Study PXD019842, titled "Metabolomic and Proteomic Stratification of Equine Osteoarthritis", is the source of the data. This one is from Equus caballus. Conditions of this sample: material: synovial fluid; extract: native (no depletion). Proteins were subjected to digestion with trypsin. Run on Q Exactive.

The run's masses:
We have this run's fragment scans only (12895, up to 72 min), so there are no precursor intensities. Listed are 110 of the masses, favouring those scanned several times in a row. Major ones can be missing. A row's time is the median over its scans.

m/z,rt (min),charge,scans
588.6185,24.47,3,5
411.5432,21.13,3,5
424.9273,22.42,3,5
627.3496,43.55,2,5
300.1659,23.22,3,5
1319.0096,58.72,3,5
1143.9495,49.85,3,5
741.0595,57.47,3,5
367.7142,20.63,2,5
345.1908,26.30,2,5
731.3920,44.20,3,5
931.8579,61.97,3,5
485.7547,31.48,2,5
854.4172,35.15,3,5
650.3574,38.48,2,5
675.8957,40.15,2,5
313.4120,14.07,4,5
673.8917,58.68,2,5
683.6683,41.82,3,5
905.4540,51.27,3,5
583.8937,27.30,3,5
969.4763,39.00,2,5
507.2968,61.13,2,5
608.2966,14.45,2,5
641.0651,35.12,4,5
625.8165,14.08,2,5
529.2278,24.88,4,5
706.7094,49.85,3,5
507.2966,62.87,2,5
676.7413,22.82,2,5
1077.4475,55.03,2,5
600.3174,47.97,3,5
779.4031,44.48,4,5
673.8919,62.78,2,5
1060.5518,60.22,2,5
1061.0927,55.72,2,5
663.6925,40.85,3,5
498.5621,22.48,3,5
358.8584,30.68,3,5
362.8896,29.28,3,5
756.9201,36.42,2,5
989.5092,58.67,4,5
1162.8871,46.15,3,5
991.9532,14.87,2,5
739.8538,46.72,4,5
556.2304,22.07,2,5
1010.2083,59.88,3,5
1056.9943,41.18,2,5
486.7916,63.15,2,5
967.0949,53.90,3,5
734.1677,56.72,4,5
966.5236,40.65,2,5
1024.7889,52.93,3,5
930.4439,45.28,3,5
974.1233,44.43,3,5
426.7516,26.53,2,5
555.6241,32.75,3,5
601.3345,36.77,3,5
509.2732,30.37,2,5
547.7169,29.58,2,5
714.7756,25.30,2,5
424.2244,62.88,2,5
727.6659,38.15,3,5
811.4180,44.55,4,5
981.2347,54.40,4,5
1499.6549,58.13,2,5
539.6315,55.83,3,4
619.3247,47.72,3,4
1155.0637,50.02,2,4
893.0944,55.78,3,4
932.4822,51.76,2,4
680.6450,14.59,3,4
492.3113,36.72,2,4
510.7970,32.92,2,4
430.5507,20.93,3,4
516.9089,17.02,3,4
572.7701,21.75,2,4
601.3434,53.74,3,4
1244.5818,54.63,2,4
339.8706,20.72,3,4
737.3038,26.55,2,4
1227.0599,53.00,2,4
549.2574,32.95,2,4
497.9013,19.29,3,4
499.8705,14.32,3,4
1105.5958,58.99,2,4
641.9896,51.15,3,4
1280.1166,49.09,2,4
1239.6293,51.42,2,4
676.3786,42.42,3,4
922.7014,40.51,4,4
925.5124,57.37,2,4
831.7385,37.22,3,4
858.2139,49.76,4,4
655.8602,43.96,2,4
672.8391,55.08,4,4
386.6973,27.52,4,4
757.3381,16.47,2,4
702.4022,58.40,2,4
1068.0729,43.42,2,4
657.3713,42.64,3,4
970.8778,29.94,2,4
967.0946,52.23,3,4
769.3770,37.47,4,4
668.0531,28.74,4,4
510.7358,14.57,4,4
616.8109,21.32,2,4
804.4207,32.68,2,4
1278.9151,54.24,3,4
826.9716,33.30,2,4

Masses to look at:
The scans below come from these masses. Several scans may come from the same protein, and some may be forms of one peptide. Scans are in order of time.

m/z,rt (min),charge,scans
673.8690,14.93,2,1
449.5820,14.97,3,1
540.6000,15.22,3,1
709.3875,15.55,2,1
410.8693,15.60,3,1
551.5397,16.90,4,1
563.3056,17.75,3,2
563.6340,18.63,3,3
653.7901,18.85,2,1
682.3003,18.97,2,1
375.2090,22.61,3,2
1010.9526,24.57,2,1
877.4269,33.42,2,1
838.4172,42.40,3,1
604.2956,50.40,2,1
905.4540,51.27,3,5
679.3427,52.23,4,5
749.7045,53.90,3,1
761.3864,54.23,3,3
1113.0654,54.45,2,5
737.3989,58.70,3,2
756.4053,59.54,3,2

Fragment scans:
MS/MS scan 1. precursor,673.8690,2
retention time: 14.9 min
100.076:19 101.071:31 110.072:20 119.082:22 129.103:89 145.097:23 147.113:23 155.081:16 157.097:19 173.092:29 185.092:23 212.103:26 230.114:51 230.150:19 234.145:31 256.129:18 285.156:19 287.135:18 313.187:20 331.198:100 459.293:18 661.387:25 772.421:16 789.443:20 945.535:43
Matched peaks: y1 (147.113) | y2 (234.145) | y3 (331.198) | y4 (459.293) | y6 (661.387) | y7 (789.443) | y9 (945.535) | b2 (173.092) | y1-H2O (129.103) | y3-H2O (313.187) | y7-NH3 (772.421) | b2-H2O (155.081) | b3-H2O (256.129) | a2 (145.097) | int(GV) (157.097) | int(PS) (185.092) | int(TQ-H2O) (212.103) | int(TQ) (230.114) | int(TK) (230.150) | int(QGV) (285.156) | int(TQG) (287.135) | imm Q (101.071)
Top candidate: ATTQGVQTTKPSK - 99%
Source protein: Immmunoglobulin lambda light chain variable region (IGL, A0A0A1E981)

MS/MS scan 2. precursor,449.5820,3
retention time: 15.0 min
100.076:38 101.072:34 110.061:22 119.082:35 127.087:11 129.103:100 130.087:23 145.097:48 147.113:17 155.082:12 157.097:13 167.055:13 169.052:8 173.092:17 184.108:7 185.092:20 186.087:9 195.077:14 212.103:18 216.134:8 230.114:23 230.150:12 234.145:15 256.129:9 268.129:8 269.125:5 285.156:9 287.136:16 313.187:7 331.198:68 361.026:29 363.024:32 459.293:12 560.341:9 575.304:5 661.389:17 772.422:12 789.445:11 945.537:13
Same neutral mass as scan 1, at another charge and at about the same time. Shared peaks include that scan's b2, y1, y2, y3, y4, y6, y7 and y9.
Matched peaks: y1 (147.113) | y2 (234.145) | y3 (331.198) | y4 (459.293) | y4 2+ (230.150) | y5 (560.341) | y6 (661.389) | y7 (789.445) | y9 (945.537) | b2 (173.092) | y1-H2O (129.103) | y1-NH3 (130.087) | y2-H2O (216.134) | y3-H2O (313.187) | y3-H2O 2+ (157.097) | y7-NH3 (772.422) | b2-H2O (155.082) | b3-H2O (256.129) | a2 (145.097) | int(PS) (185.092) | int(QG) (186.087) | int(TQ-H2O) (212.103) | int(TQ) (230.114) | int(TQG-H2O) (269.125) | int(QGV) (285.156) | int(TQG) (287.136) | imm Q (101.072)
Top candidate: ATTQGVQTTKPSK - 99%
Source protein: Immmunoglobulin lambda light chain variable region (IGL, A0A0A1E981)

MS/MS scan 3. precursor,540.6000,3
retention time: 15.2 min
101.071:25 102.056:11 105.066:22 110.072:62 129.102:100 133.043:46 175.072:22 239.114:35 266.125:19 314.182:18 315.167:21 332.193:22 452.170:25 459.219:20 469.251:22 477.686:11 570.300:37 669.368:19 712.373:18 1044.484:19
Matched peaks: y3 (332.193) | y4 (469.251) | y5 (570.300) | y6 (669.368) | y9 (1044.484) | y1-H2O (129.102) | y3-H2O (314.182) | y3-NH3 (315.167) | b5-H2O (459.219) | int(SS) (175.072) | int(TH) (239.114) | int(HQ) (266.125) | imm Q (101.071) | imm H (110.072) | imm C(cam) (133.043)
Top candidate: KSSSSVSC[+57.0215]QVTHQGK - 90%
Source protein: Immmunoglobulin lambda light chain variable region (IGL, A0A0A1E981)

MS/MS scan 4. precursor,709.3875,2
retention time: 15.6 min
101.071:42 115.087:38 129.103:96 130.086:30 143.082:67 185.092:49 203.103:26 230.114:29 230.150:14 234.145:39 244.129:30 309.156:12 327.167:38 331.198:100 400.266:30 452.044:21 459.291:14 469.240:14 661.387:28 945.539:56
Against scan 2, the neutral mass is about 71.04 Da heavier. Shared peaks include scan 2's y2, y3, y4, y6 and y9. Moved by the same mass: scan 2's b2 to 244.129 (b3 here).
Matched peaks: y2 (234.145) | y3 (331.198) | y4 (459.291) | y6 (661.387) | y9 (945.539) | b2 (143.082) | b3 (244.129) | y1-H2O (129.103) | y1-NH3 (130.086) | b4-H2O (327.167) | a2 (115.087) | int(PS) (185.092) | int(TT) (203.103) | int(TQ) (230.114) | int(TK) (230.150) | imm Q (101.071)
Top candidate: AATTQGVQTTKPSK - 99%
Source protein: Immmunoglobulin lambda light chain variable region (IGL, A0A0A1E981)

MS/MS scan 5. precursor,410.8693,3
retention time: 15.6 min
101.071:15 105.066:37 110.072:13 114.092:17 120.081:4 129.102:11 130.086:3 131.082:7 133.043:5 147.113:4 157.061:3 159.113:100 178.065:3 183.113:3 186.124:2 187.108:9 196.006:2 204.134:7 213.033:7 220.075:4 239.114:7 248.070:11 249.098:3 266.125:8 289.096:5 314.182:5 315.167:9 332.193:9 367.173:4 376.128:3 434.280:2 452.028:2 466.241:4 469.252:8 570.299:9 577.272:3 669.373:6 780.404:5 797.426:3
Compared with scan 3, the neutral mass is about 389.19 Da lighter. The peaks in common include that scan's y3, y4, y5 and y6.
Matched peaks: y1 (147.113) | y2 (204.134) | y3 (332.193) | y4 (469.252) | y5 (570.299) | y6 (669.373) | y7 (797.426) | b2 (187.108) | y1-H2O (129.102) | y1-NH3 (130.086) | y2-H2O (186.124) | y3-H2O (314.182) | y3-NH3 (315.167) | y7-NH3 (780.404) | a2 (159.113) | int(SC[+57.0215]-CO) (220.075) | int(TH) (239.114) | int(SC[+57.0215]) (248.070) | int(HQ) (266.125) | int(C[+57.0215]Q) (289.096) | int(THQ) (367.173) | int(SC[+57.0215]Q) (376.128) | int(QVTH) (466.241) | imm Q (101.071) | imm H (110.072) | imm C(cam) (133.043)
Top candidate: SVSC[+57.0215]QVTHQGK - 99%
Source protein: Immmunoglobulin lambda light chain variable region (IGL, A0A0A1E981)

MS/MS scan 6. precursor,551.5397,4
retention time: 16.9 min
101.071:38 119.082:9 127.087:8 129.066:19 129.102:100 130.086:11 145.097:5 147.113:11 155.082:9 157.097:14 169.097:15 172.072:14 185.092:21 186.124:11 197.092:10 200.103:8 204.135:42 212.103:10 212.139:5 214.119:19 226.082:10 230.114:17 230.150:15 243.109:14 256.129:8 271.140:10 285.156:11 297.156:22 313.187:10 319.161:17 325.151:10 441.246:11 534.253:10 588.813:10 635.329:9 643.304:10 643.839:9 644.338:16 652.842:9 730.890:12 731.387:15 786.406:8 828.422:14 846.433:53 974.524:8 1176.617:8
Matched peaks: y1 (147.113) | y2 (204.135) | y3 (319.161) | y5 (534.253) | y8 (846.433) | y9 (974.524) | y11 (1176.617) | y11 2+ (588.813) | y12 2+ (652.842) | y14 2+ (730.890) | b2 (214.119) | b3 (271.140) | y1-H2O (129.102) | y1-NH3 (130.086) | y6-H2O (644.338) | y8-H2O (828.422) | y12-H2O 2+ (643.839) | y15-NH3 2+ (786.406) | b2-NH3 (197.092) | b4-NH3 (325.151) | a2 (186.124) | int(GA) (129.066) | int(GV) (157.097) | int(NG) (172.072) | int(PS) (185.092) | int(GAA) (200.103) | int(TQ-H2O) (212.103) | int(TK-H2O) (212.139) | int(TQ) (230.114) | int(TK) (230.150) | int(NGA) (243.109) | int(QGV) (285.156) | int(KPS) (313.187) | int(PSKQ) (441.246) | int(PSKQSN[+0.9840]) (643.304) | imm Q (101.071) | y14 2+ iso1 (731.387)
Top candidate: VNGAATTQGVQTTKPSKQSN[+0.9840]GK - 99%
Source protein: Immmunoglobulin lambda light chain variable region (IGL, A0A0A1E981)

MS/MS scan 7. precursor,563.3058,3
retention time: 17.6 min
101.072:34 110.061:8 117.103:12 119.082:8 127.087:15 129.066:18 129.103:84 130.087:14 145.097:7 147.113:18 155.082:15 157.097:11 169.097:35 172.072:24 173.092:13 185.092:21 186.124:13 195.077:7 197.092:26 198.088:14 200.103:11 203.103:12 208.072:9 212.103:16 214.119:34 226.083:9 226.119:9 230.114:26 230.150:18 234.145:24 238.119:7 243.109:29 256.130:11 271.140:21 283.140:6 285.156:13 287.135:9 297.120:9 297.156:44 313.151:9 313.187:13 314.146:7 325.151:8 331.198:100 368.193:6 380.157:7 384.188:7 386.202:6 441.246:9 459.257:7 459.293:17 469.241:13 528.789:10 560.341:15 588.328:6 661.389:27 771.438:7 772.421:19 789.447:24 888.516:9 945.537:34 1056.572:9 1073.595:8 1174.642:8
Relative to scan 4, this peptide measures about 270.14 Da heavier. Recurring here: scan 4's y2, y3, y4, y6 and y9.
Matched peaks: y1 (147.113) | y2 (234.145) | y3 (331.198) | y4 (459.293) | y4 2+ (230.150) | y5 (560.341) | y6 (661.389) | y7 (789.447) | y8 (888.516) | y9 (945.537) | y10 (1073.595) | y11 (1174.642) | b2 (214.119) | b3 (271.140) | y1-H2O (129.103) | y1-NH3 (130.087) | y3-H2O (313.187) | y3-H2O 2+ (157.097) | y7-H2O (771.438) | y7-NH3 (772.421) | y10-NH3 (1056.572) | y10-NH3 2+ (528.789) | b2-NH3 (197.092) | b4-NH3 (325.151) | a2 (186.124) | int(GA) (129.066) | int(AT-CO) (145.097) | int(AT-H2O) (155.082) | int(NG) (172.072) | int(AT) (173.092) | int(PS) (185.092) | int(GAA) (200.103) | int(TT) (203.103) | int(TQ-H2O) (212.103) | int(TQ) (230.114) | int(NGA) (243.109) | int(QGV) (285.156) | int(TQG) (287.135) | int(NGAA) (314.146) | int(TQGV) (386.202) | int(QTTK) (459.257) | imm Q (101.072)
Top candidate: VNGAATTQGVQTTKPSK - 99%
Source protein: Immmunoglobulin lambda light chain variable region (IGL, A0A0A1E981)

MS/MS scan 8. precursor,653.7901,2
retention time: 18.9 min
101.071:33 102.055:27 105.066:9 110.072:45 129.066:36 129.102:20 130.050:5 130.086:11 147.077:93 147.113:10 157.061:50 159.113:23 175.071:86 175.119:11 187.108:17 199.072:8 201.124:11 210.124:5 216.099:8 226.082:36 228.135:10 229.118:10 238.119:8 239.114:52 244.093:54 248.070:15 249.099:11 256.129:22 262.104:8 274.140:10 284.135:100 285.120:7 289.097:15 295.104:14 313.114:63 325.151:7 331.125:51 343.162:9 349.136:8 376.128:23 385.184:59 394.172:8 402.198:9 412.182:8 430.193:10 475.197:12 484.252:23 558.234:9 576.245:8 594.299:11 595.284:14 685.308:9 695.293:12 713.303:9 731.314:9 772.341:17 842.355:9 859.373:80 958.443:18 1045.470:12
Matched peaks: y1 (147.077) | y2 (284.135) | y3 (385.184) | y4 (484.252) | y6 (772.341) | y7 (859.373) | y7 2+ (430.193) | y8 (958.443) | y9 (1045.470) | b2 (175.071) | b3 (262.104) | b4 (349.136) | y1-H2O (129.066) | y1-NH3 (130.050) | y5-H2O (594.299) | y5-NH3 (595.284) | b2-H2O (157.061) | b3-H2O (244.093) | b4-H2O (331.125) | int(SV-CO) (159.113) | int(SV) (187.108) | int(VT) (201.124) | int(QV) (228.135) | int(TH) (239.114) | int(SC[+57.0215]) (248.070) | int(SSV-H2O) (256.129) | int(SSV) (274.140) | int(C[+57.0215]Q) (289.097) | int(SC[+57.0215]Q) (376.128) | int(VSC[+57.0215]Q) (475.197) | imm Q (101.071) | imm H (110.072)
Top candidate: SSSSVSC[+57.0215]QVTHQ - 99%
Source protein: Immmunoglobulin lambda light chain variable region (IGL, A0A0A1E981)

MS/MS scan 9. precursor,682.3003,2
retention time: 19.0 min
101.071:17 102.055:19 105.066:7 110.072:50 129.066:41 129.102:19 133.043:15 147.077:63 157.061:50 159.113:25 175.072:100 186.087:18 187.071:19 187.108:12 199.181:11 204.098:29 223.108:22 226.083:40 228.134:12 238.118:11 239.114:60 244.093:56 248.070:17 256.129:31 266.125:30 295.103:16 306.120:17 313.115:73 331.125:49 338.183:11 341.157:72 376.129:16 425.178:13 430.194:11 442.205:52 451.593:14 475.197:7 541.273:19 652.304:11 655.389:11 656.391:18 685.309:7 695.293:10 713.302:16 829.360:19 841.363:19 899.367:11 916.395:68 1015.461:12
Against scan 8, this peptide measures about 57.02 Da heavier. The peaks in common include that scan's b2. Shifted by that mass: scan 8's y1 to 204.098 (y2 here), y2 to 341.157 (y3 here), y3 to 442.205 (y4 here), y4 to 541.273 (y5 here), y6 to 829.360 (y7 here).
Matched peaks: y2 (204.098) | y3 (341.157) | y4 (442.205) | y5 (541.273) | y7 (829.360) | y8 (916.395) | y9 (1015.461) | b2 (175.072) | y2-H2O (186.087) | y2-NH3 (187.071) | y4-NH3 (425.178) | y6-NH3 (652.304) | y8-NH3 (899.367) | b2-H2O (157.061) | b3-H2O (244.093) | b4-H2O (331.125) | b5-H2O (430.194) | a2 (147.077) | int(SV-CO) (159.113) | int(SV) (187.108) | int(QV) (228.134) | int(TH) (239.114) | int(SC[+57.0215]) (248.070) | int(HQ) (266.125) | int(VTH) (338.183) | int(SC[+57.0215]Q) (376.129) | int(VSC[+57.0215]Q) (475.197) | imm Q (101.071) | imm H (110.072) | imm C(cam) (133.043)
Top candidate: SSSSVSC[+57.0215]QVTHQG - 99%
Source protein: Immmunoglobulin lambda light chain variable region (IGL, A0A0A1E981)

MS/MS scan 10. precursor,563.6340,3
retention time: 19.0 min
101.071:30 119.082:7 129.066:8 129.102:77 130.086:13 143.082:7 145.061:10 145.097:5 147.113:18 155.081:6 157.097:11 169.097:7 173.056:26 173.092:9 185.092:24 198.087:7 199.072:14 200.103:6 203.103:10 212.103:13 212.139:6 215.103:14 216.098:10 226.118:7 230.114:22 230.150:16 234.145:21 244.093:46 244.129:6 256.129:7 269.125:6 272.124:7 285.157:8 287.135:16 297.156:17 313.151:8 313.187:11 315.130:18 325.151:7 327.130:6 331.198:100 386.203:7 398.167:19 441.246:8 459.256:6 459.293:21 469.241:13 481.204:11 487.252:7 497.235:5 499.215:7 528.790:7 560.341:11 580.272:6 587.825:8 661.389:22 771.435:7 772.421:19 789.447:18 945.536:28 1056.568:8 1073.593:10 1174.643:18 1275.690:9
Against scan 7, this peptide measures about 0.98 Da heavier. Recurring here: scan 7's y4, y4 2+, y5, y6, y7, y9, y10 and y11. Moved by the same mass: scan 7's b2 to 215.103, b3 to 272.124.
Matched peaks: y1 (147.113) | y2 (234.145) | y3 (331.198) | y4 (459.293) | y4 2+ (230.150) | y5 (560.341) | y6 (661.389) | y7 (789.447) | y9 (945.536) | y10 (1073.593) | y11 (1174.643) | y11 2+ (587.825) | y12 (1275.690) | b2 (215.103) | b3 (272.124) | y1-H2O (129.102) | y1-NH3 (130.086) | y3-H2O (313.187) | y3-H2O 2+ (157.097) | y7-H2O (771.435) | y7-NH3 (772.421) | y10-NH3 (1056.568) | y10-NH3 2+ (528.790) | b4-H2O (325.151) | b6-H2O (497.235) | a3 (244.129) | int(GA) (129.066) | int(AA) (143.082) | int(N[+0.9840]G-CO) (145.061) | int(AT-CO) (145.097) | int(AT-H2O) (155.081) | int(N[+0.9840]G) (173.056) | int(AT) (173.092) | int(PS) (185.092) | int(GAA) (200.103) | int(TT) (203.103) | int(TQ-H2O) (212.103) | int(TQ) (230.114) | int(N[+0.9840]GA) (244.093) | int(TQG-H2O) (269.125) | int(QGV) (285.157) | int(TQG) (287.135) | int(N[+0.9840]GAA) (315.130) | int(TQGV) (386.203) | int(QTTK) (459.256) | imm Q (101.071)
Top candidate: VN[+0.9840]GAATTQGVQTTKPSK - 98%
Source protein: Immmunoglobulin lambda light chain variable region (IGL, A0A0A1E981)

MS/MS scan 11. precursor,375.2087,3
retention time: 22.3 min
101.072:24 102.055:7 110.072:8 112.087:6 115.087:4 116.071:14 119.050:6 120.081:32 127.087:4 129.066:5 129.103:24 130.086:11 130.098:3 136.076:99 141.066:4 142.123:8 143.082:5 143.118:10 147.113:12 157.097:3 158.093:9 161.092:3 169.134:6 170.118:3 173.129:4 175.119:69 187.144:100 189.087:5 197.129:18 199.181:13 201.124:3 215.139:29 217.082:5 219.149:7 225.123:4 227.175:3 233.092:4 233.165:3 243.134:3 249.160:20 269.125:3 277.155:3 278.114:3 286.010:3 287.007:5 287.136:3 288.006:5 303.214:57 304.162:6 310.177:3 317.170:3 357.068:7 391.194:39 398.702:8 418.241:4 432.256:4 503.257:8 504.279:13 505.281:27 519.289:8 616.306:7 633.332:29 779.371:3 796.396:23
Matched peaks: y1 (175.119) | y2 (303.214) | y5 (633.332) | y5 2+ (317.170) | y6 (796.396) | y6 2+ (398.702) | b2 (215.139) | y1-NH3 (158.093) | y5-NH3 (616.306) | y6-NH3 (779.371) | b2-H2O (197.129) | a2 (187.144) | int(DT-CO) (189.087) | int(LI-CO) (199.181) | int(DT) (217.082) | int(LI) (227.175) | int(IY-CO) (249.160) | int(IY) (277.155) | imm R-NH3 (112.087) | imm Y (136.076)
Top candidate: TLIYDTNKR - 55%; alternatively TLIYESNKR - 15%; alternatively none of these - 30%
Source protein: a variant or close relative of Immmunoglobulin lambda light chain variable region (IGL, A0A0A1E6K4), if the peptide is right

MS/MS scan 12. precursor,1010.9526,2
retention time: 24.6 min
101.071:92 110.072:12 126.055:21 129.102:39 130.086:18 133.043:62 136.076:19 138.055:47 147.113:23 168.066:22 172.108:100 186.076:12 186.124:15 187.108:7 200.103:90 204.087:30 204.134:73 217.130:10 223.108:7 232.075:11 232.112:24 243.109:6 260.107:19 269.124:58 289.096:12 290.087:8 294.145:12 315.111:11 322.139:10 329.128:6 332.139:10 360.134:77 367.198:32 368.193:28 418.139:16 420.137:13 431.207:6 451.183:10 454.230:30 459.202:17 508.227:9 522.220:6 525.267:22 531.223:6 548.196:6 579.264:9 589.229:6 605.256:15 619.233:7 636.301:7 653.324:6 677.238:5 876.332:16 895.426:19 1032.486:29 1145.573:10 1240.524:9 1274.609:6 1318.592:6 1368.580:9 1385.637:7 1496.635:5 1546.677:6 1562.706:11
Matched peaks: y1 (147.113) | y2 (204.134) | y3 (367.198) | y4 (454.230) | y5 (525.267) | y6 (653.324) | y8 (895.426) | y9 (1032.486) | y10 (1145.573) | y11 (1274.609) | y13 (1562.706) | b2 (200.103) | b3 (360.134) | b4 (459.202) | b5 (619.233) | b7 (876.332) | b10 (1240.524) | b11 (1368.580) | b12 (1496.635) | y1-H2O (129.102) | y1-NH3 (130.086) | y2-H2O (186.124) | y2-NH3 (187.108) | y6-NH3 (636.301) | y12-NH3 (1385.637) | a1 (101.071) | a2 (172.108) | a3 (332.139) | a4 (431.207) | int(AC[+57.0215]) (232.075) | int(C[+57.0215]V-CO) (232.112) | int(NQ) (243.109) | int(C[+57.0215]V) (260.107) | int(C[+57.0215]Q) (289.096) | int(ASY) (322.139) | int(C[+57.0215]QE) (418.139) | int(C[+57.0215]VC[+57.0215]) (420.137) | int(HNQQ) (508.227) | int(C[+57.0215]QEL) (531.223) | int(C[+57.0215]VC[+57.0215]Q) (548.196) | imm H (110.072) | imm C(cam) (133.043) | imm Y (136.076)
Top candidate: [+57.0215]-AAC[+57.0215]VC[+57.0215]QELHNQQASYGK - 75%; alternatively none of these - 25%
Source protein: Serotransferrin (TF, P27425), if the peptide is right

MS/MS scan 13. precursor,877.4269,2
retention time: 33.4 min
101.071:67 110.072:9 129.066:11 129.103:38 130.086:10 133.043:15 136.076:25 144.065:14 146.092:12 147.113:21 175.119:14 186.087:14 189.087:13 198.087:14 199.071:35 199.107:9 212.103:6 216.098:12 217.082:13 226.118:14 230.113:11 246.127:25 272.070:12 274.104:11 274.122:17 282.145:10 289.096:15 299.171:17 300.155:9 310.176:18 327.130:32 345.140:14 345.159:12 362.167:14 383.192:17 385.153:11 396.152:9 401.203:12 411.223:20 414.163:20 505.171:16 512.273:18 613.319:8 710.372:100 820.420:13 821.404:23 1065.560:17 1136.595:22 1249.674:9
Matched peaks: y1 (147.113) | y2 (310.176) | y3 (411.223) | y4 (512.273) | y5 (613.319) | y6 (710.372) | y9 (1065.560) | y10 (1136.595) | y11 (1249.674) | b2 (217.082) | b3 (345.140) | b4 (505.171) | y1-H2O (129.103) | y1-NH3 (130.086) | y7-H2O (820.420) | y7-NH3 (821.404) | b2-H2O (199.071) | b3-H2O (327.130) | a2 (189.087) | int(AN) (186.087) | int(PT) (199.107) | int(TQ-H2O) (212.103) | int(QP) (226.118) | int(TQ) (230.113) | int(C[+57.0215]L-CO) (246.127) | int(C[+57.0215]L) (274.122) | int(PTT-H2O) (282.145) | int(QC[+57.0215]) (289.096) | int(LAN) (299.171) | int(PTT) (300.155) | int(C[+57.0215]LA) (345.159) | int(PTTT) (401.203) | imm Q (101.071) | imm C(cam) (133.043) | imm Y (136.076)
Top candidate: DTQC[+57.0215]LANLQPTTTYK - 99%
Source protein: Serotransferrin (TF, P27425)

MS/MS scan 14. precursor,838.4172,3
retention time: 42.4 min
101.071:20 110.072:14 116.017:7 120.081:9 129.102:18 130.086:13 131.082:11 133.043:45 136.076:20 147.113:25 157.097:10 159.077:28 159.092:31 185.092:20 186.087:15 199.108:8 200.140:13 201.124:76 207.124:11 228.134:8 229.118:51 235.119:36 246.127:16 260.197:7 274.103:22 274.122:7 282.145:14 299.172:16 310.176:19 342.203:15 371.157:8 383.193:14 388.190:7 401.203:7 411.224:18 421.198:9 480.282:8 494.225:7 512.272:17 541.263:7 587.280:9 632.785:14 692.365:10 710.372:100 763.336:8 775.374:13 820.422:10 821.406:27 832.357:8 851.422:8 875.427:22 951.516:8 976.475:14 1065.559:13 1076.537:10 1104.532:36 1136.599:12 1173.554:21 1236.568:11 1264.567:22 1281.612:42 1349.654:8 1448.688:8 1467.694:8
Against scan 13, this peptide measures about 759.39 Da heavier. Shared peaks include that scan's y1, y2, y3, y4, y6, y9 and y10. Moved by the same mass: that scan's b2 to 976.475 (b8 here), b3 to 1104.532 (b9 here), b4 to 1264.567 (b10 here).
Matched peaks: y1 (147.113) | y2 (310.176) | y3 (411.224) | y4 (512.272) | y6 (710.372) | y8 (951.516) | y9 (1065.559) | y10 (1136.599) | b2 (229.118) | b3 (342.203) | b7 (875.427) | b8 (976.475) | b9 (1104.532) | b10 (1264.567) | b10 2+ (632.785) | b12 (1448.688) | y1-H2O (129.102) | y1-NH3 (130.086) | y6-H2O (692.365) | y7-H2O (820.422) | y7-NH3 (821.406) | a2 (201.124) | a9 (1076.537) | a10 (1236.568) | int(AN) (186.087) | int(PT) (199.108) | int(NL-CO) (200.140) | int(NL) (228.134) | int(C[+57.0215]L-CO) (246.127) | int(C[+57.0215]L) (274.122) | int(LAN) (299.172) | int(PTTT) (401.203) | imm Q (101.071) | imm F (120.081) | imm C(cam) (133.043) | imm Y (136.076)
Top candidate: DLLFRDDTQC[+57.0215]LANLQPTTTYK - 99%
Source protein: Serotransferrin (TF, P27425)
Probable co-eluting peptide: TGDPSGEGLPHWPAFDQNEGYLK, charge 3, m/z 839.05; its peaks: b2 (159.077) | y2 (260.197) | b3 (274.103) | b4 (371.157) | y4 (480.282) | y7 (851.422) | y11 (1281.612) | y12 (1467.694)

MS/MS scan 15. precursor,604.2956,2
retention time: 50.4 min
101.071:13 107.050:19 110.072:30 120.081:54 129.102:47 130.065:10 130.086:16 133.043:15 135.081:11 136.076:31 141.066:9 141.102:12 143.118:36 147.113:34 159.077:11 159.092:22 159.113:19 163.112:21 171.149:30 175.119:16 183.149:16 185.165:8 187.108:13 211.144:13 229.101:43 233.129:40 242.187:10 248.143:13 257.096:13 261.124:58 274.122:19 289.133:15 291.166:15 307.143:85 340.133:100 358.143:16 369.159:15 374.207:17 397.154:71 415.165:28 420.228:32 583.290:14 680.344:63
Matched peaks: y1 (147.113) | y2 (307.143) | y3 (420.228) | y4 (583.290) | y5 (680.344) | b2 (257.096) | b3 (358.143) | b4 (415.165) | y1-H2O (129.102) | y1-NH3 (130.086) | y2-H2O (289.133) | b3-H2O (340.133) | b4-H2O (397.154) | a2 (229.101) | int(TG-H2O) (141.066) | int(TG) (159.077) | int(LP-CO) (183.149) | int(LP) (211.144) | int(PY-CO) (233.129) | int(PY) (261.124) | int(IC[+57.0215]) (274.122) | int(LPY) (374.207) | imm C(cam) (133.043) | imm Y (136.076)
Top candidate: C[+39.9949]LTGLPYIC[+57.0215]K - 75%; alternatively none of these - 25%
Source protein: C-type mannose receptor 2 (MRC2, F6SEM5), if the peptide is right

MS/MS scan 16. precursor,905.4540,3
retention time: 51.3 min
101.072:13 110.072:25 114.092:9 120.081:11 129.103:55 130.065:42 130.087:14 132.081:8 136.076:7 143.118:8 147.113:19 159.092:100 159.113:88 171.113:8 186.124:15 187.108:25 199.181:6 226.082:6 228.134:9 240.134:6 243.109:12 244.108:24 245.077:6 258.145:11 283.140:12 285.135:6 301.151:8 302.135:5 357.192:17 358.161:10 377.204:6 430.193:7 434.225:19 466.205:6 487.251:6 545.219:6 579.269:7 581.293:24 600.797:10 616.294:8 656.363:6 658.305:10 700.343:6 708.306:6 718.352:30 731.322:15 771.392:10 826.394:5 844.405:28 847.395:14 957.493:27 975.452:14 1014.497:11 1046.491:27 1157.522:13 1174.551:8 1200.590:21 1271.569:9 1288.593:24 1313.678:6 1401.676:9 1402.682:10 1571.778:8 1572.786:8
Matched peaks: y1 (147.113) | y3 (377.204) | y4 (434.225) | y5 (581.293) | y6 (718.352) | y7 (847.395) | y8 (975.452) | y9 (1046.491) | y10 (1174.551) | y11 (1288.593) | y12 (1401.676) | y14 (1571.778) | b2 (187.108) | b3 (302.135) | b5 (487.251) | b6 (616.294) | b7 (731.322) | b8 (844.405) | b9 (957.493) | b11 (1200.590) | b11 2+ (600.797) | b12 (1313.678) | y1-H2O (129.103) | y1-NH3 (130.087) | y2-H2O (258.145) | y6-H2O (700.343) | y10-NH3 (1157.522) | y10-NH3 2+ (579.269) | y11-NH3 (1271.569) | b8-H2O (826.394) | a2 (159.113) | int(GL-CO) (143.118) | int(GL) (171.113) | int(GK) (186.124) | int(LN) (228.134) | int(NQ) (243.109) | int(WG) (244.108) | int(ED) (245.077) | int(HF) (285.135) | int(DGK) (301.151) | int(IWG) (357.192) | int(EDL) (358.161) | int(DGKE) (430.193) | int(AQEH) (466.205) | imm Q (101.072) | imm H (110.072) | imm F (120.081) | imm W (159.092) | y12 iso1 (1402.682) | y14 iso1 (1572.786)
Top candidate: SVDGKEDLIWGLLNQAQEHFGTEK - 99%
Source protein: Serotransferrin (TF, P27425)

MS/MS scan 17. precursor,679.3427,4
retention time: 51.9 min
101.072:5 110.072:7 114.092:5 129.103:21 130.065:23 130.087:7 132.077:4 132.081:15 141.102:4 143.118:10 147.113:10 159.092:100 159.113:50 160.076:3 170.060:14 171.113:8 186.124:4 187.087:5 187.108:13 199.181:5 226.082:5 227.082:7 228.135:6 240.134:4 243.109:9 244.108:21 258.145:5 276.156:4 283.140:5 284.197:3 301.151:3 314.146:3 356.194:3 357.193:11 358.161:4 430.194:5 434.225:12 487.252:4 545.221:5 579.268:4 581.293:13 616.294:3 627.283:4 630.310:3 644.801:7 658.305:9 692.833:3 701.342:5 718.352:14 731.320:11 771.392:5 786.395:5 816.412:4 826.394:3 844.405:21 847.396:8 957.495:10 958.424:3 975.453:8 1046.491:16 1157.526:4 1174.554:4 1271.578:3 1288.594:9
The same neutral mass as scan 16, at another charge. Recurring here: that scan's y4, y5, y6, y7, y8, y9, y10 and y11.
Matched peaks: y1 (147.113) | y2 (276.156) | y4 (434.225) | y5 (581.293) | y6 (718.352) | y7 (847.396) | y7 3+ (283.140) | y8 (975.453) | y9 (1046.491) | y10 (1174.554) | y11 (1288.594) | y11 2+ (644.801) | y12 2+ (701.342) | y14 2+ (786.395) | b2 (187.108) | b5 (487.252) | b6 (616.294) | b7 (731.320) | b8 (844.405) | b9 (957.495) | y1-H2O (129.103) | y1-NH3 (130.087) | y2-H2O (258.145) | y8-NH3 (958.424) | y10-NH3 (1157.526) | y10-NH3 2+ (579.268) | y11-NH3 (1271.578) | y12-NH3 2+ (692.833) | b8-H2O (826.394) | a2 (159.113) | a8 (816.412) | int(GL-CO) (143.118) | int(GL) (171.113) | int(GK) (186.124) | int(LN) (228.135) | int(NQ) (243.109) | int(WG) (244.108) | int(GLL) (284.197) | int(DGK) (301.151) | int(NQA) (314.146) | int(LNQ) (356.194) | int(IWG) (357.193) | int(EDL) (358.161) | int(DGKE) (430.194) | imm Q (101.072) | imm H (110.072) | imm W (159.092)
Top candidate: SVDGKEDLIWGLLNQAQEHFGTEK - 99%
Source protein: Serotransferrin (TF, P27425)

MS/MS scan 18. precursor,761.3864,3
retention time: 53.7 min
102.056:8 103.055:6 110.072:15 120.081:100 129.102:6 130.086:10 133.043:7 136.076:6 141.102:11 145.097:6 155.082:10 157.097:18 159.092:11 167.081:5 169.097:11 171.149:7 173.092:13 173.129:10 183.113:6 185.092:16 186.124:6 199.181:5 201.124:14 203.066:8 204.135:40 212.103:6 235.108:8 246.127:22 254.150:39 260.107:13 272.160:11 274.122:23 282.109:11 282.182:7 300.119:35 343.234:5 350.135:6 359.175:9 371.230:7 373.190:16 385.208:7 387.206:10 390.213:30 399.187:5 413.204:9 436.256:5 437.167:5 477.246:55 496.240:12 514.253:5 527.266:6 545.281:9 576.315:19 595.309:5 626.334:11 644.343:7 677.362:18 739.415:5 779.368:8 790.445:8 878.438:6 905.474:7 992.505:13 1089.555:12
Matched peaks: none
Top candidate: no reliable match

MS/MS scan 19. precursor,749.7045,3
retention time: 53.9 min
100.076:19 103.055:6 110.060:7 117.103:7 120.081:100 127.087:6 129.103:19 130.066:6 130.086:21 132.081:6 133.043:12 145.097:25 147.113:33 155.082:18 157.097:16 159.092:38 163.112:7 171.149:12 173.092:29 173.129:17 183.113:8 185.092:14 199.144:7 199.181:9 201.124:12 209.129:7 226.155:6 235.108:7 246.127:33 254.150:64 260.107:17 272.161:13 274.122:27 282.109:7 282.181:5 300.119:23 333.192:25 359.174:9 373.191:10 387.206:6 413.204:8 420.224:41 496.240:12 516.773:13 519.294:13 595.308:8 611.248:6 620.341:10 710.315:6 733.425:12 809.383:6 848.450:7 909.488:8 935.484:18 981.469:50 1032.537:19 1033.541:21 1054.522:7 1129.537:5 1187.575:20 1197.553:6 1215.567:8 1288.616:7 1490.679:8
Matched peaks: y1 (147.113) | y2 (333.192) | y3 (420.224) | y4 (519.294) | y5 (620.341) | y6 (733.425) | y7 (848.450) | y8 (935.484) | y9 (1032.537) | y9 2+ (516.773) | y13 (1490.679) | b2 (173.092) | b3 (272.161) | b9 (981.469) | b11 (1215.567) | y1-H2O (129.103) | y1-NH3 (130.086) | b2-H2O (155.082) | b3-H2O (254.150) | b11-H2O (1197.553) | a2 (145.097) | a11 (1187.575) | int(SP-CO) (157.097) | int(VV-CO) (171.149) | int(TV-CO) (173.129) | int(TV-H2O) (183.113) | int(SP) (185.092) | int(VV) (199.144) | int(TV) (201.124) | int(FS) (235.108) | int(C[+57.0215]L-CO) (246.127) | int(VC[+57.0215]) (260.107) | int(C[+57.0215]L) (274.122) | int(PSD-H2O) (282.109) | int(PSD) (300.119) | int(VVC[+57.0215]) (359.174) | int(VC[+57.0215]L) (373.191) | int(C[+57.0215]LI) (387.206) | int(PSDL) (413.204) | imm F (120.081) | imm C(cam) (133.043) | imm W (159.092) | y9 iso1 (1033.541)
Top candidate: ATVVC[+57.0215]LISDFSPSDLTVSWK plus a sodium ion in place of a proton (+21.982 Da), site not determined - 90%
Source protein: Immmunoglobulin lambda light chain variable region (IGL, A0A0A1E981)

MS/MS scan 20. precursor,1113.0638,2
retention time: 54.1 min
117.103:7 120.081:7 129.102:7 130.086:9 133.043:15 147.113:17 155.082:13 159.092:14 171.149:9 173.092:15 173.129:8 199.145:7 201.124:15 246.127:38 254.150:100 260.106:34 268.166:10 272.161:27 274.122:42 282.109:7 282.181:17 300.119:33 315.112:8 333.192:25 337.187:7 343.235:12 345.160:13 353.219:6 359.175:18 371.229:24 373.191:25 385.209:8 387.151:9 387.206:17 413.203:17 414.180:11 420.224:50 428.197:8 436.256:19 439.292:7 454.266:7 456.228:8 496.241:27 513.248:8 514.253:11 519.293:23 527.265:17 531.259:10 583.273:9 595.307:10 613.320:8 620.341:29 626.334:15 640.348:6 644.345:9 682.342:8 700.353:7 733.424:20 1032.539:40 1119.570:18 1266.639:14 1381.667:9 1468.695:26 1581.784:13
Relative to scan 19, this peptide measures about 21.98 Da lighter. Shared peaks include that scan's b3, y1, y2, y3, y4, y5, y6 and y9. Shifted by that mass: scan 19's y13 to 1468.695.
Matched peaks: y1 (147.113) | y2 (333.192) | y3 (420.224) | y4 (519.293) | y5 (620.341) | y6 (733.424) | y9 (1032.539) | y10 (1119.570) | y11 (1266.639) | y12 (1381.667) | y13 (1468.695) | y14 (1581.784) | b2 (173.092) | b3 (272.161) | b4 (371.229) | b5 (531.259) | b6 (644.345) | y1-H2O (129.102) | y1-NH3 (130.086) | b2-H2O (155.082) | b3-H2O (254.150) | b4-H2O (353.219) | b5-H2O (513.248) | b6-H2O (626.334) | a4 (343.235) | int(VV-CO) (171.149) | int(TV-CO) (173.129) | int(VV) (199.145) | int(TV) (201.124) | int(C[+57.0215]L-CO) (246.127) | int(VC[+57.0215]) (260.106) | int(C[+57.0215]L) (274.122) | int(PSD-H2O) (282.109) | int(PSD) (300.119) | int(VVC[+57.0215]) (359.175) | int(VC[+57.0215]L) (373.191) | int(SPSD) (387.151) | int(C[+57.0215]LI) (387.206) | int(PSDL) (413.203) | int(PSDLT) (514.253) | int(PSDLTV) (613.320) | imm F (120.081) | imm C(cam) (133.043) | imm W (159.092)
Top candidate: ATVVC[+57.0215]LISDFSPSDLTVSWK - 99%
Source protein: Immmunoglobulin lambda light chain variable region (IGL, A0A0A1E981)

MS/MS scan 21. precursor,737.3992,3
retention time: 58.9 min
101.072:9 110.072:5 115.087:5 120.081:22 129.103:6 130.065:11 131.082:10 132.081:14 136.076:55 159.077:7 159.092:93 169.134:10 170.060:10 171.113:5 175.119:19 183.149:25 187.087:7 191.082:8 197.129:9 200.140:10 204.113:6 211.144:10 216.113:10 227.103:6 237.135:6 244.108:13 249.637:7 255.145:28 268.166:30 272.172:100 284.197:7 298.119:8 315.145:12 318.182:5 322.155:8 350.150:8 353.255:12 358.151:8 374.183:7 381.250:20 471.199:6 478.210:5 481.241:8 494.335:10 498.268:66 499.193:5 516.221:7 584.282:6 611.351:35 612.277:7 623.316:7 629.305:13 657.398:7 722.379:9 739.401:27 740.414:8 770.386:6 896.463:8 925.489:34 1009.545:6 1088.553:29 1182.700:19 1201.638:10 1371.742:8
Matched peaks: y1 (175.119) | y2 (272.172) | y4 (498.268) | y4 2+ (249.637) | y5 (611.351) | y7 (925.489) | y8 (1088.553) | y9 (1201.638) | y11 (1371.742) | b2 (159.077) | b5 (516.221) | b6 (629.305) | b9 (896.463) | b10 (1009.545) | y2-NH3 (255.145) | y4-NH3 (481.241) | y6-NH3 (722.379) | b5-NH3 (499.193) | b6-NH3 (612.277) | a2 (131.082) | int(IG) (171.113) | int(IP-CO) (183.149) | int(IP) (211.144) | int(GW-CO) (216.113) | int(PE) (227.103) | int(GW) (244.108) | int(PIG) (268.166) | int(IGL) (284.197) | int(WQ) (315.145) | int(YW-CO) (322.155) | int(YW) (350.150) | int(GWN) (358.151) | int(IPIG) (381.250) | int(YWQ) (478.210) | int(PIGLL) (494.335) | int(PIGLLY) (657.398) | imm Q (101.072) | imm Y (136.076) | imm W (159.092)
Top candidate: SAGWNIPIGLLYWQLPEPR - 99%
Source protein: Serotransferrin (TF, P27425)

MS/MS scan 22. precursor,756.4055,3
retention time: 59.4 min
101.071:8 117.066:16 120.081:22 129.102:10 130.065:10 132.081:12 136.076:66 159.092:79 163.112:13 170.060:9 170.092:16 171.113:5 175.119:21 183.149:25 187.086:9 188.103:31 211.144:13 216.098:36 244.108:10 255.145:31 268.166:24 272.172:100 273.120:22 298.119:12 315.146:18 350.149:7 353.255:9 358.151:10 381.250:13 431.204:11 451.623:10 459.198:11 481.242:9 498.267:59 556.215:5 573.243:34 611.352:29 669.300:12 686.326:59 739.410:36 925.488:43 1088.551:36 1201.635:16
Compared with scan 21, the neutral mass is about 57.02 Da heavier. Recurring here: that scan's y1, y2, y4, y5, y7, y8 and y9. Moved by the same mass: scan 21's b2 to 216.098, b5 to 573.243, b6 to 686.326.
Matched peaks: y1 (175.119) | y2 (272.172) | y4 (498.267) | y5 (611.352) | y6 (739.410) | y7 (925.488) | y8 (1088.551) | y9 (1201.635) | b2 (216.098) | b3 (273.120) | b4 (459.198) | b5 (573.243) | b6 (686.326) | y2-NH3 (255.145) | y4-NH3 (481.242) | b5-NH3 (556.215) | b6-NH3 (669.300) | a1 (117.066) | a2 (188.103) | a4 (431.204) | int(IG) (171.113) | int(IP-CO) (183.149) | int(IP) (211.144) | int(GW) (244.108) | int(PIG) (268.166) | int(WQ) (315.146) | int(YW) (350.149) | int(GWN) (358.151) | int(IPIG) (381.250) | imm Q (101.071) | imm Y (136.076) | imm W (159.092)
Top candidate: [+57.0215]-SAGWNIPIGLLYWQLPEPR - 70%; alternatively none of these - 30%
Source protein: Serotransferrin (TF, P27425), if the peptide is right

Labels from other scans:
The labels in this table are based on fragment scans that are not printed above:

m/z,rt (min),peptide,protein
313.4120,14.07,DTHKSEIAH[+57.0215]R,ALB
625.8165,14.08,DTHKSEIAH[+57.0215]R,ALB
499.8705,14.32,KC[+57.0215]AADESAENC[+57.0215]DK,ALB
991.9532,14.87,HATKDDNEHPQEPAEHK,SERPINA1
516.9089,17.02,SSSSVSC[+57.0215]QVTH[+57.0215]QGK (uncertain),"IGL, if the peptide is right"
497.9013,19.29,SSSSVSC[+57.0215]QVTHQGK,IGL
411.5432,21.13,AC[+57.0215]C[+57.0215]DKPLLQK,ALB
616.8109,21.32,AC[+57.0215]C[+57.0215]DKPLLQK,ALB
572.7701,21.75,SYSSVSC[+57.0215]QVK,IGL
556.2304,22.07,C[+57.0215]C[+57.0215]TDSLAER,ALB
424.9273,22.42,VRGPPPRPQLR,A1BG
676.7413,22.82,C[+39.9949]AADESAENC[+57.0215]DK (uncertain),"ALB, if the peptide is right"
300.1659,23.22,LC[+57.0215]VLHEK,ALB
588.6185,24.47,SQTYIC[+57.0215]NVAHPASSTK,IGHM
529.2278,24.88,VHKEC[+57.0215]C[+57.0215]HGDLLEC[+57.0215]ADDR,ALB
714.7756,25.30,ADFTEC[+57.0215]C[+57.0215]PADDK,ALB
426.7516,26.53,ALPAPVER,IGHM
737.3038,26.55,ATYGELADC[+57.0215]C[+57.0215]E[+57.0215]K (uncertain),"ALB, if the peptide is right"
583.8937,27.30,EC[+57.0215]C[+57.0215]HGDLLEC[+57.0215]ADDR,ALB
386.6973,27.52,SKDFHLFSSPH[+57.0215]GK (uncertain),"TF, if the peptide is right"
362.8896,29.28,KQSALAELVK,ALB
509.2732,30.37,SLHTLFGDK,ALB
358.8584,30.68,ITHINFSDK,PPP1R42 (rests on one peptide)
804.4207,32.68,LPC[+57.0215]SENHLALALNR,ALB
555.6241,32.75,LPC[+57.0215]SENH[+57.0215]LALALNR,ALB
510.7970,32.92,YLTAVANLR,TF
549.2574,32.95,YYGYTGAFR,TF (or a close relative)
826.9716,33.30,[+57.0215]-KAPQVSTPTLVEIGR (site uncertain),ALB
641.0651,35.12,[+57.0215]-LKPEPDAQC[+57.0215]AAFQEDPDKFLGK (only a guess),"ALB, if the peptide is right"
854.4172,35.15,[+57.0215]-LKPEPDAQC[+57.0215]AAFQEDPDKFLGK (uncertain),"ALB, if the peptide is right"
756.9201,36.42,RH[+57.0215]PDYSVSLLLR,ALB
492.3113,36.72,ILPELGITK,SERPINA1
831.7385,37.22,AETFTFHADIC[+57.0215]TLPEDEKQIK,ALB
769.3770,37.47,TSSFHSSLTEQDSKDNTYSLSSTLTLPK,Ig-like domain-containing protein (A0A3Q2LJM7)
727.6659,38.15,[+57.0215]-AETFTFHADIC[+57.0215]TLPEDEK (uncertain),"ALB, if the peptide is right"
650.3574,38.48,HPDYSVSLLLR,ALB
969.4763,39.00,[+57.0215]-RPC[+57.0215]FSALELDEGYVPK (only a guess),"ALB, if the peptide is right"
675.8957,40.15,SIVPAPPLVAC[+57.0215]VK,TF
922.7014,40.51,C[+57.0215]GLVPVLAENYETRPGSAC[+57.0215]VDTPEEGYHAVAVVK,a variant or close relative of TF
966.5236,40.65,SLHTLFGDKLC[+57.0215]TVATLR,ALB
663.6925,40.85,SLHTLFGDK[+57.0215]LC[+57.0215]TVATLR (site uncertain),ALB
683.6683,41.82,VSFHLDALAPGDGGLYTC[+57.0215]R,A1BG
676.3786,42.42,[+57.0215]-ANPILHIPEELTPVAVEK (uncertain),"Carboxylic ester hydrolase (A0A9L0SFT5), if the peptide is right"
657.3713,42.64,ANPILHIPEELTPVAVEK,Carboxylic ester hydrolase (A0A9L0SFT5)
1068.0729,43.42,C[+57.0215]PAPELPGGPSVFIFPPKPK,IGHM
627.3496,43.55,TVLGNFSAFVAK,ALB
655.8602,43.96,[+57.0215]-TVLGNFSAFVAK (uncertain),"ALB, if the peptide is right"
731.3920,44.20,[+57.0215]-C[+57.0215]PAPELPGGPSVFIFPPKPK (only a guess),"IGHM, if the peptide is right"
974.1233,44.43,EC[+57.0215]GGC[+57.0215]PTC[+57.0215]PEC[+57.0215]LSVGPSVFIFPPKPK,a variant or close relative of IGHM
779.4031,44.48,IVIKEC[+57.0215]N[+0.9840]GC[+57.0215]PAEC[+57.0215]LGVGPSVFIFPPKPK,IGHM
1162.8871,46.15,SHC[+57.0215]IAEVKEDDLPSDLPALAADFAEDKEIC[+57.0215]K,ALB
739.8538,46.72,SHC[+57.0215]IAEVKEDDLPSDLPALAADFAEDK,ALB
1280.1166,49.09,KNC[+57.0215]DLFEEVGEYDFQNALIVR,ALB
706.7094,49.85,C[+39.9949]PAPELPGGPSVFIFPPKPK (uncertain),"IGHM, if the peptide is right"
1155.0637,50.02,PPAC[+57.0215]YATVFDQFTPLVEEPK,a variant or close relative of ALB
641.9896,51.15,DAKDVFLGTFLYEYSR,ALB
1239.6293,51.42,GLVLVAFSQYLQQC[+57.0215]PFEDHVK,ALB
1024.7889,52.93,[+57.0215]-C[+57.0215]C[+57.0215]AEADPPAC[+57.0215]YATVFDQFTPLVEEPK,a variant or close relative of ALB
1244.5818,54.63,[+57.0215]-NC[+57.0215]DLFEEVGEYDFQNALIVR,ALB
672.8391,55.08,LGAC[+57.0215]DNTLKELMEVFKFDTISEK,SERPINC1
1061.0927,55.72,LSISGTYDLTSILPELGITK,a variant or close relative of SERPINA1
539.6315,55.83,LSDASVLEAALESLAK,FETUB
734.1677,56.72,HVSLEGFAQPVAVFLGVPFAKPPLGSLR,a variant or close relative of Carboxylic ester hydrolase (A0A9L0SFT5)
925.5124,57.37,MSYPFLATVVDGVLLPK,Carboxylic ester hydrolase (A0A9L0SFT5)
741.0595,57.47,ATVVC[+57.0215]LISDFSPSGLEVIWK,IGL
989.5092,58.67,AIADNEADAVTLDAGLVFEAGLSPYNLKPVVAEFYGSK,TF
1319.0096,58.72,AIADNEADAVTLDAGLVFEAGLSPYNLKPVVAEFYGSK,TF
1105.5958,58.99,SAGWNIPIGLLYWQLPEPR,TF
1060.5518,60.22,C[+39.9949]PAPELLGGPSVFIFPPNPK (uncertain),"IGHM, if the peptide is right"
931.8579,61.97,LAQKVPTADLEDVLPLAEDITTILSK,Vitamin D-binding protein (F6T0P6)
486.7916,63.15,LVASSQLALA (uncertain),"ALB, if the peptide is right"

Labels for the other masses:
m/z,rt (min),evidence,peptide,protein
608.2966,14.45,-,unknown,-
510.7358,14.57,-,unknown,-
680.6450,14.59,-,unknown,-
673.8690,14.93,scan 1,ATTQGVQTTKPSK,IGL
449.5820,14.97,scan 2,ATTQGVQTTKPSK,IGL
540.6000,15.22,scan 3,KSSSSVSC[+57.0215]QVTHQGK,IGL
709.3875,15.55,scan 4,AATTQGVQTTKPSK,IGL
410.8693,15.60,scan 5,SVSC[+57.0215]QVTHQGK,IGL
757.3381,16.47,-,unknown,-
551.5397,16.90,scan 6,VNGAATTQGVQTTKPSKQSN[+0.9840]GK,IGL
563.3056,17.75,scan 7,VNGAATTQGVQTTKPSK,IGL
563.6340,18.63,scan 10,VN[+0.9840]GAATTQGVQTTKPSK,IGL
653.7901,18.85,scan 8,SSSSVSC[+57.0215]QVTHQ,IGL
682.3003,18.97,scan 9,SSSSVSC[+57.0215]QVTHQG,IGL
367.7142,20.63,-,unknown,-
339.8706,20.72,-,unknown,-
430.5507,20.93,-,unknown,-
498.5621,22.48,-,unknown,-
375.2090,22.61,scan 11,TLIYDTNKR (uncertain),"a variant or close relative of IGL, if the peptide is right"
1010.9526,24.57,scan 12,[+57.0215]-AAC[+57.0215]VC[+57.0215]QELHNQQASYGK (uncertain),"TF, if the peptide is right"
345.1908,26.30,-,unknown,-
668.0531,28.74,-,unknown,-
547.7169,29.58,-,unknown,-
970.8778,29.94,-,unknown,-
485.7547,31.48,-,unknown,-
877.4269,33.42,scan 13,DTQC[+57.0215]LANLQPTTTYK,TF
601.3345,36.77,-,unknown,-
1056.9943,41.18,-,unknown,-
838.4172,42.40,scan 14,DLLFRDDTQC[+57.0215]LANLQPTTTYK,TF
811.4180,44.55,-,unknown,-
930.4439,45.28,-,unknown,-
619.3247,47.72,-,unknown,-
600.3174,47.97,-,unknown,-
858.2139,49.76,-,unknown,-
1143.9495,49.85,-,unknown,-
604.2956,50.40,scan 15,C[+39.9949]LTGLPYIC[+57.0215]K (uncertain),"MRC2, if the peptide is right"
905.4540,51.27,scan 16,SVDGKEDLIWGLLNQAQEHFGTEK,TF
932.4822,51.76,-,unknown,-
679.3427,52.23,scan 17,SVDGKEDLIWGLLNQAQEHFGTEK,TF
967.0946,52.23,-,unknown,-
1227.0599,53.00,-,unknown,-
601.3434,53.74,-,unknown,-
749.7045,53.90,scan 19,"ATVVC[+57.0215]LISDFSPSDLTVSWK plus a sodium ion in place of a proton (+21.982 Da), site not determined",IGL
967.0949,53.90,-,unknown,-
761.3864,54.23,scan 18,unknown,-
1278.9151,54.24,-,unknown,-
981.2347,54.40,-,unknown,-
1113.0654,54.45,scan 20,ATVVC[+57.0215]LISDFSPSDLTVSWK,IGL
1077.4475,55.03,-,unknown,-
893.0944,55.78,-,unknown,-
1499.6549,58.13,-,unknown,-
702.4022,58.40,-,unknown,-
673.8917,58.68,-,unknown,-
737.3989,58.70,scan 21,SAGWNIPIGLLYWQLPEPR,TF
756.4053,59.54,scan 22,[+57.0215]-SAGWNIPIGLLYWQLPEPR (uncertain),"TF, if the peptide is right"
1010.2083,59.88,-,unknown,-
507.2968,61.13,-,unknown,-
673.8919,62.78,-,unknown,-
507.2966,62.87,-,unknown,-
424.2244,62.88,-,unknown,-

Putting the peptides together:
- Scans 1, 2, 3, 4, 5, 6, 7, 8, 9, 10, 19 and 20: 9 peptides of Immmunoglobulin lambda light chain variable region (IGL, A0A0A1E981). These scans cover residues 154-195 and 210-224 of its 225 residues.
- Scans 13, 14, 16, 17 and 21: 4 peptides of Serotransferrin (TF, P27425). These scans cover residues 141-159, 276-299 and 655-675 of its 706 residues. Scans 12 and 22 may belong here too.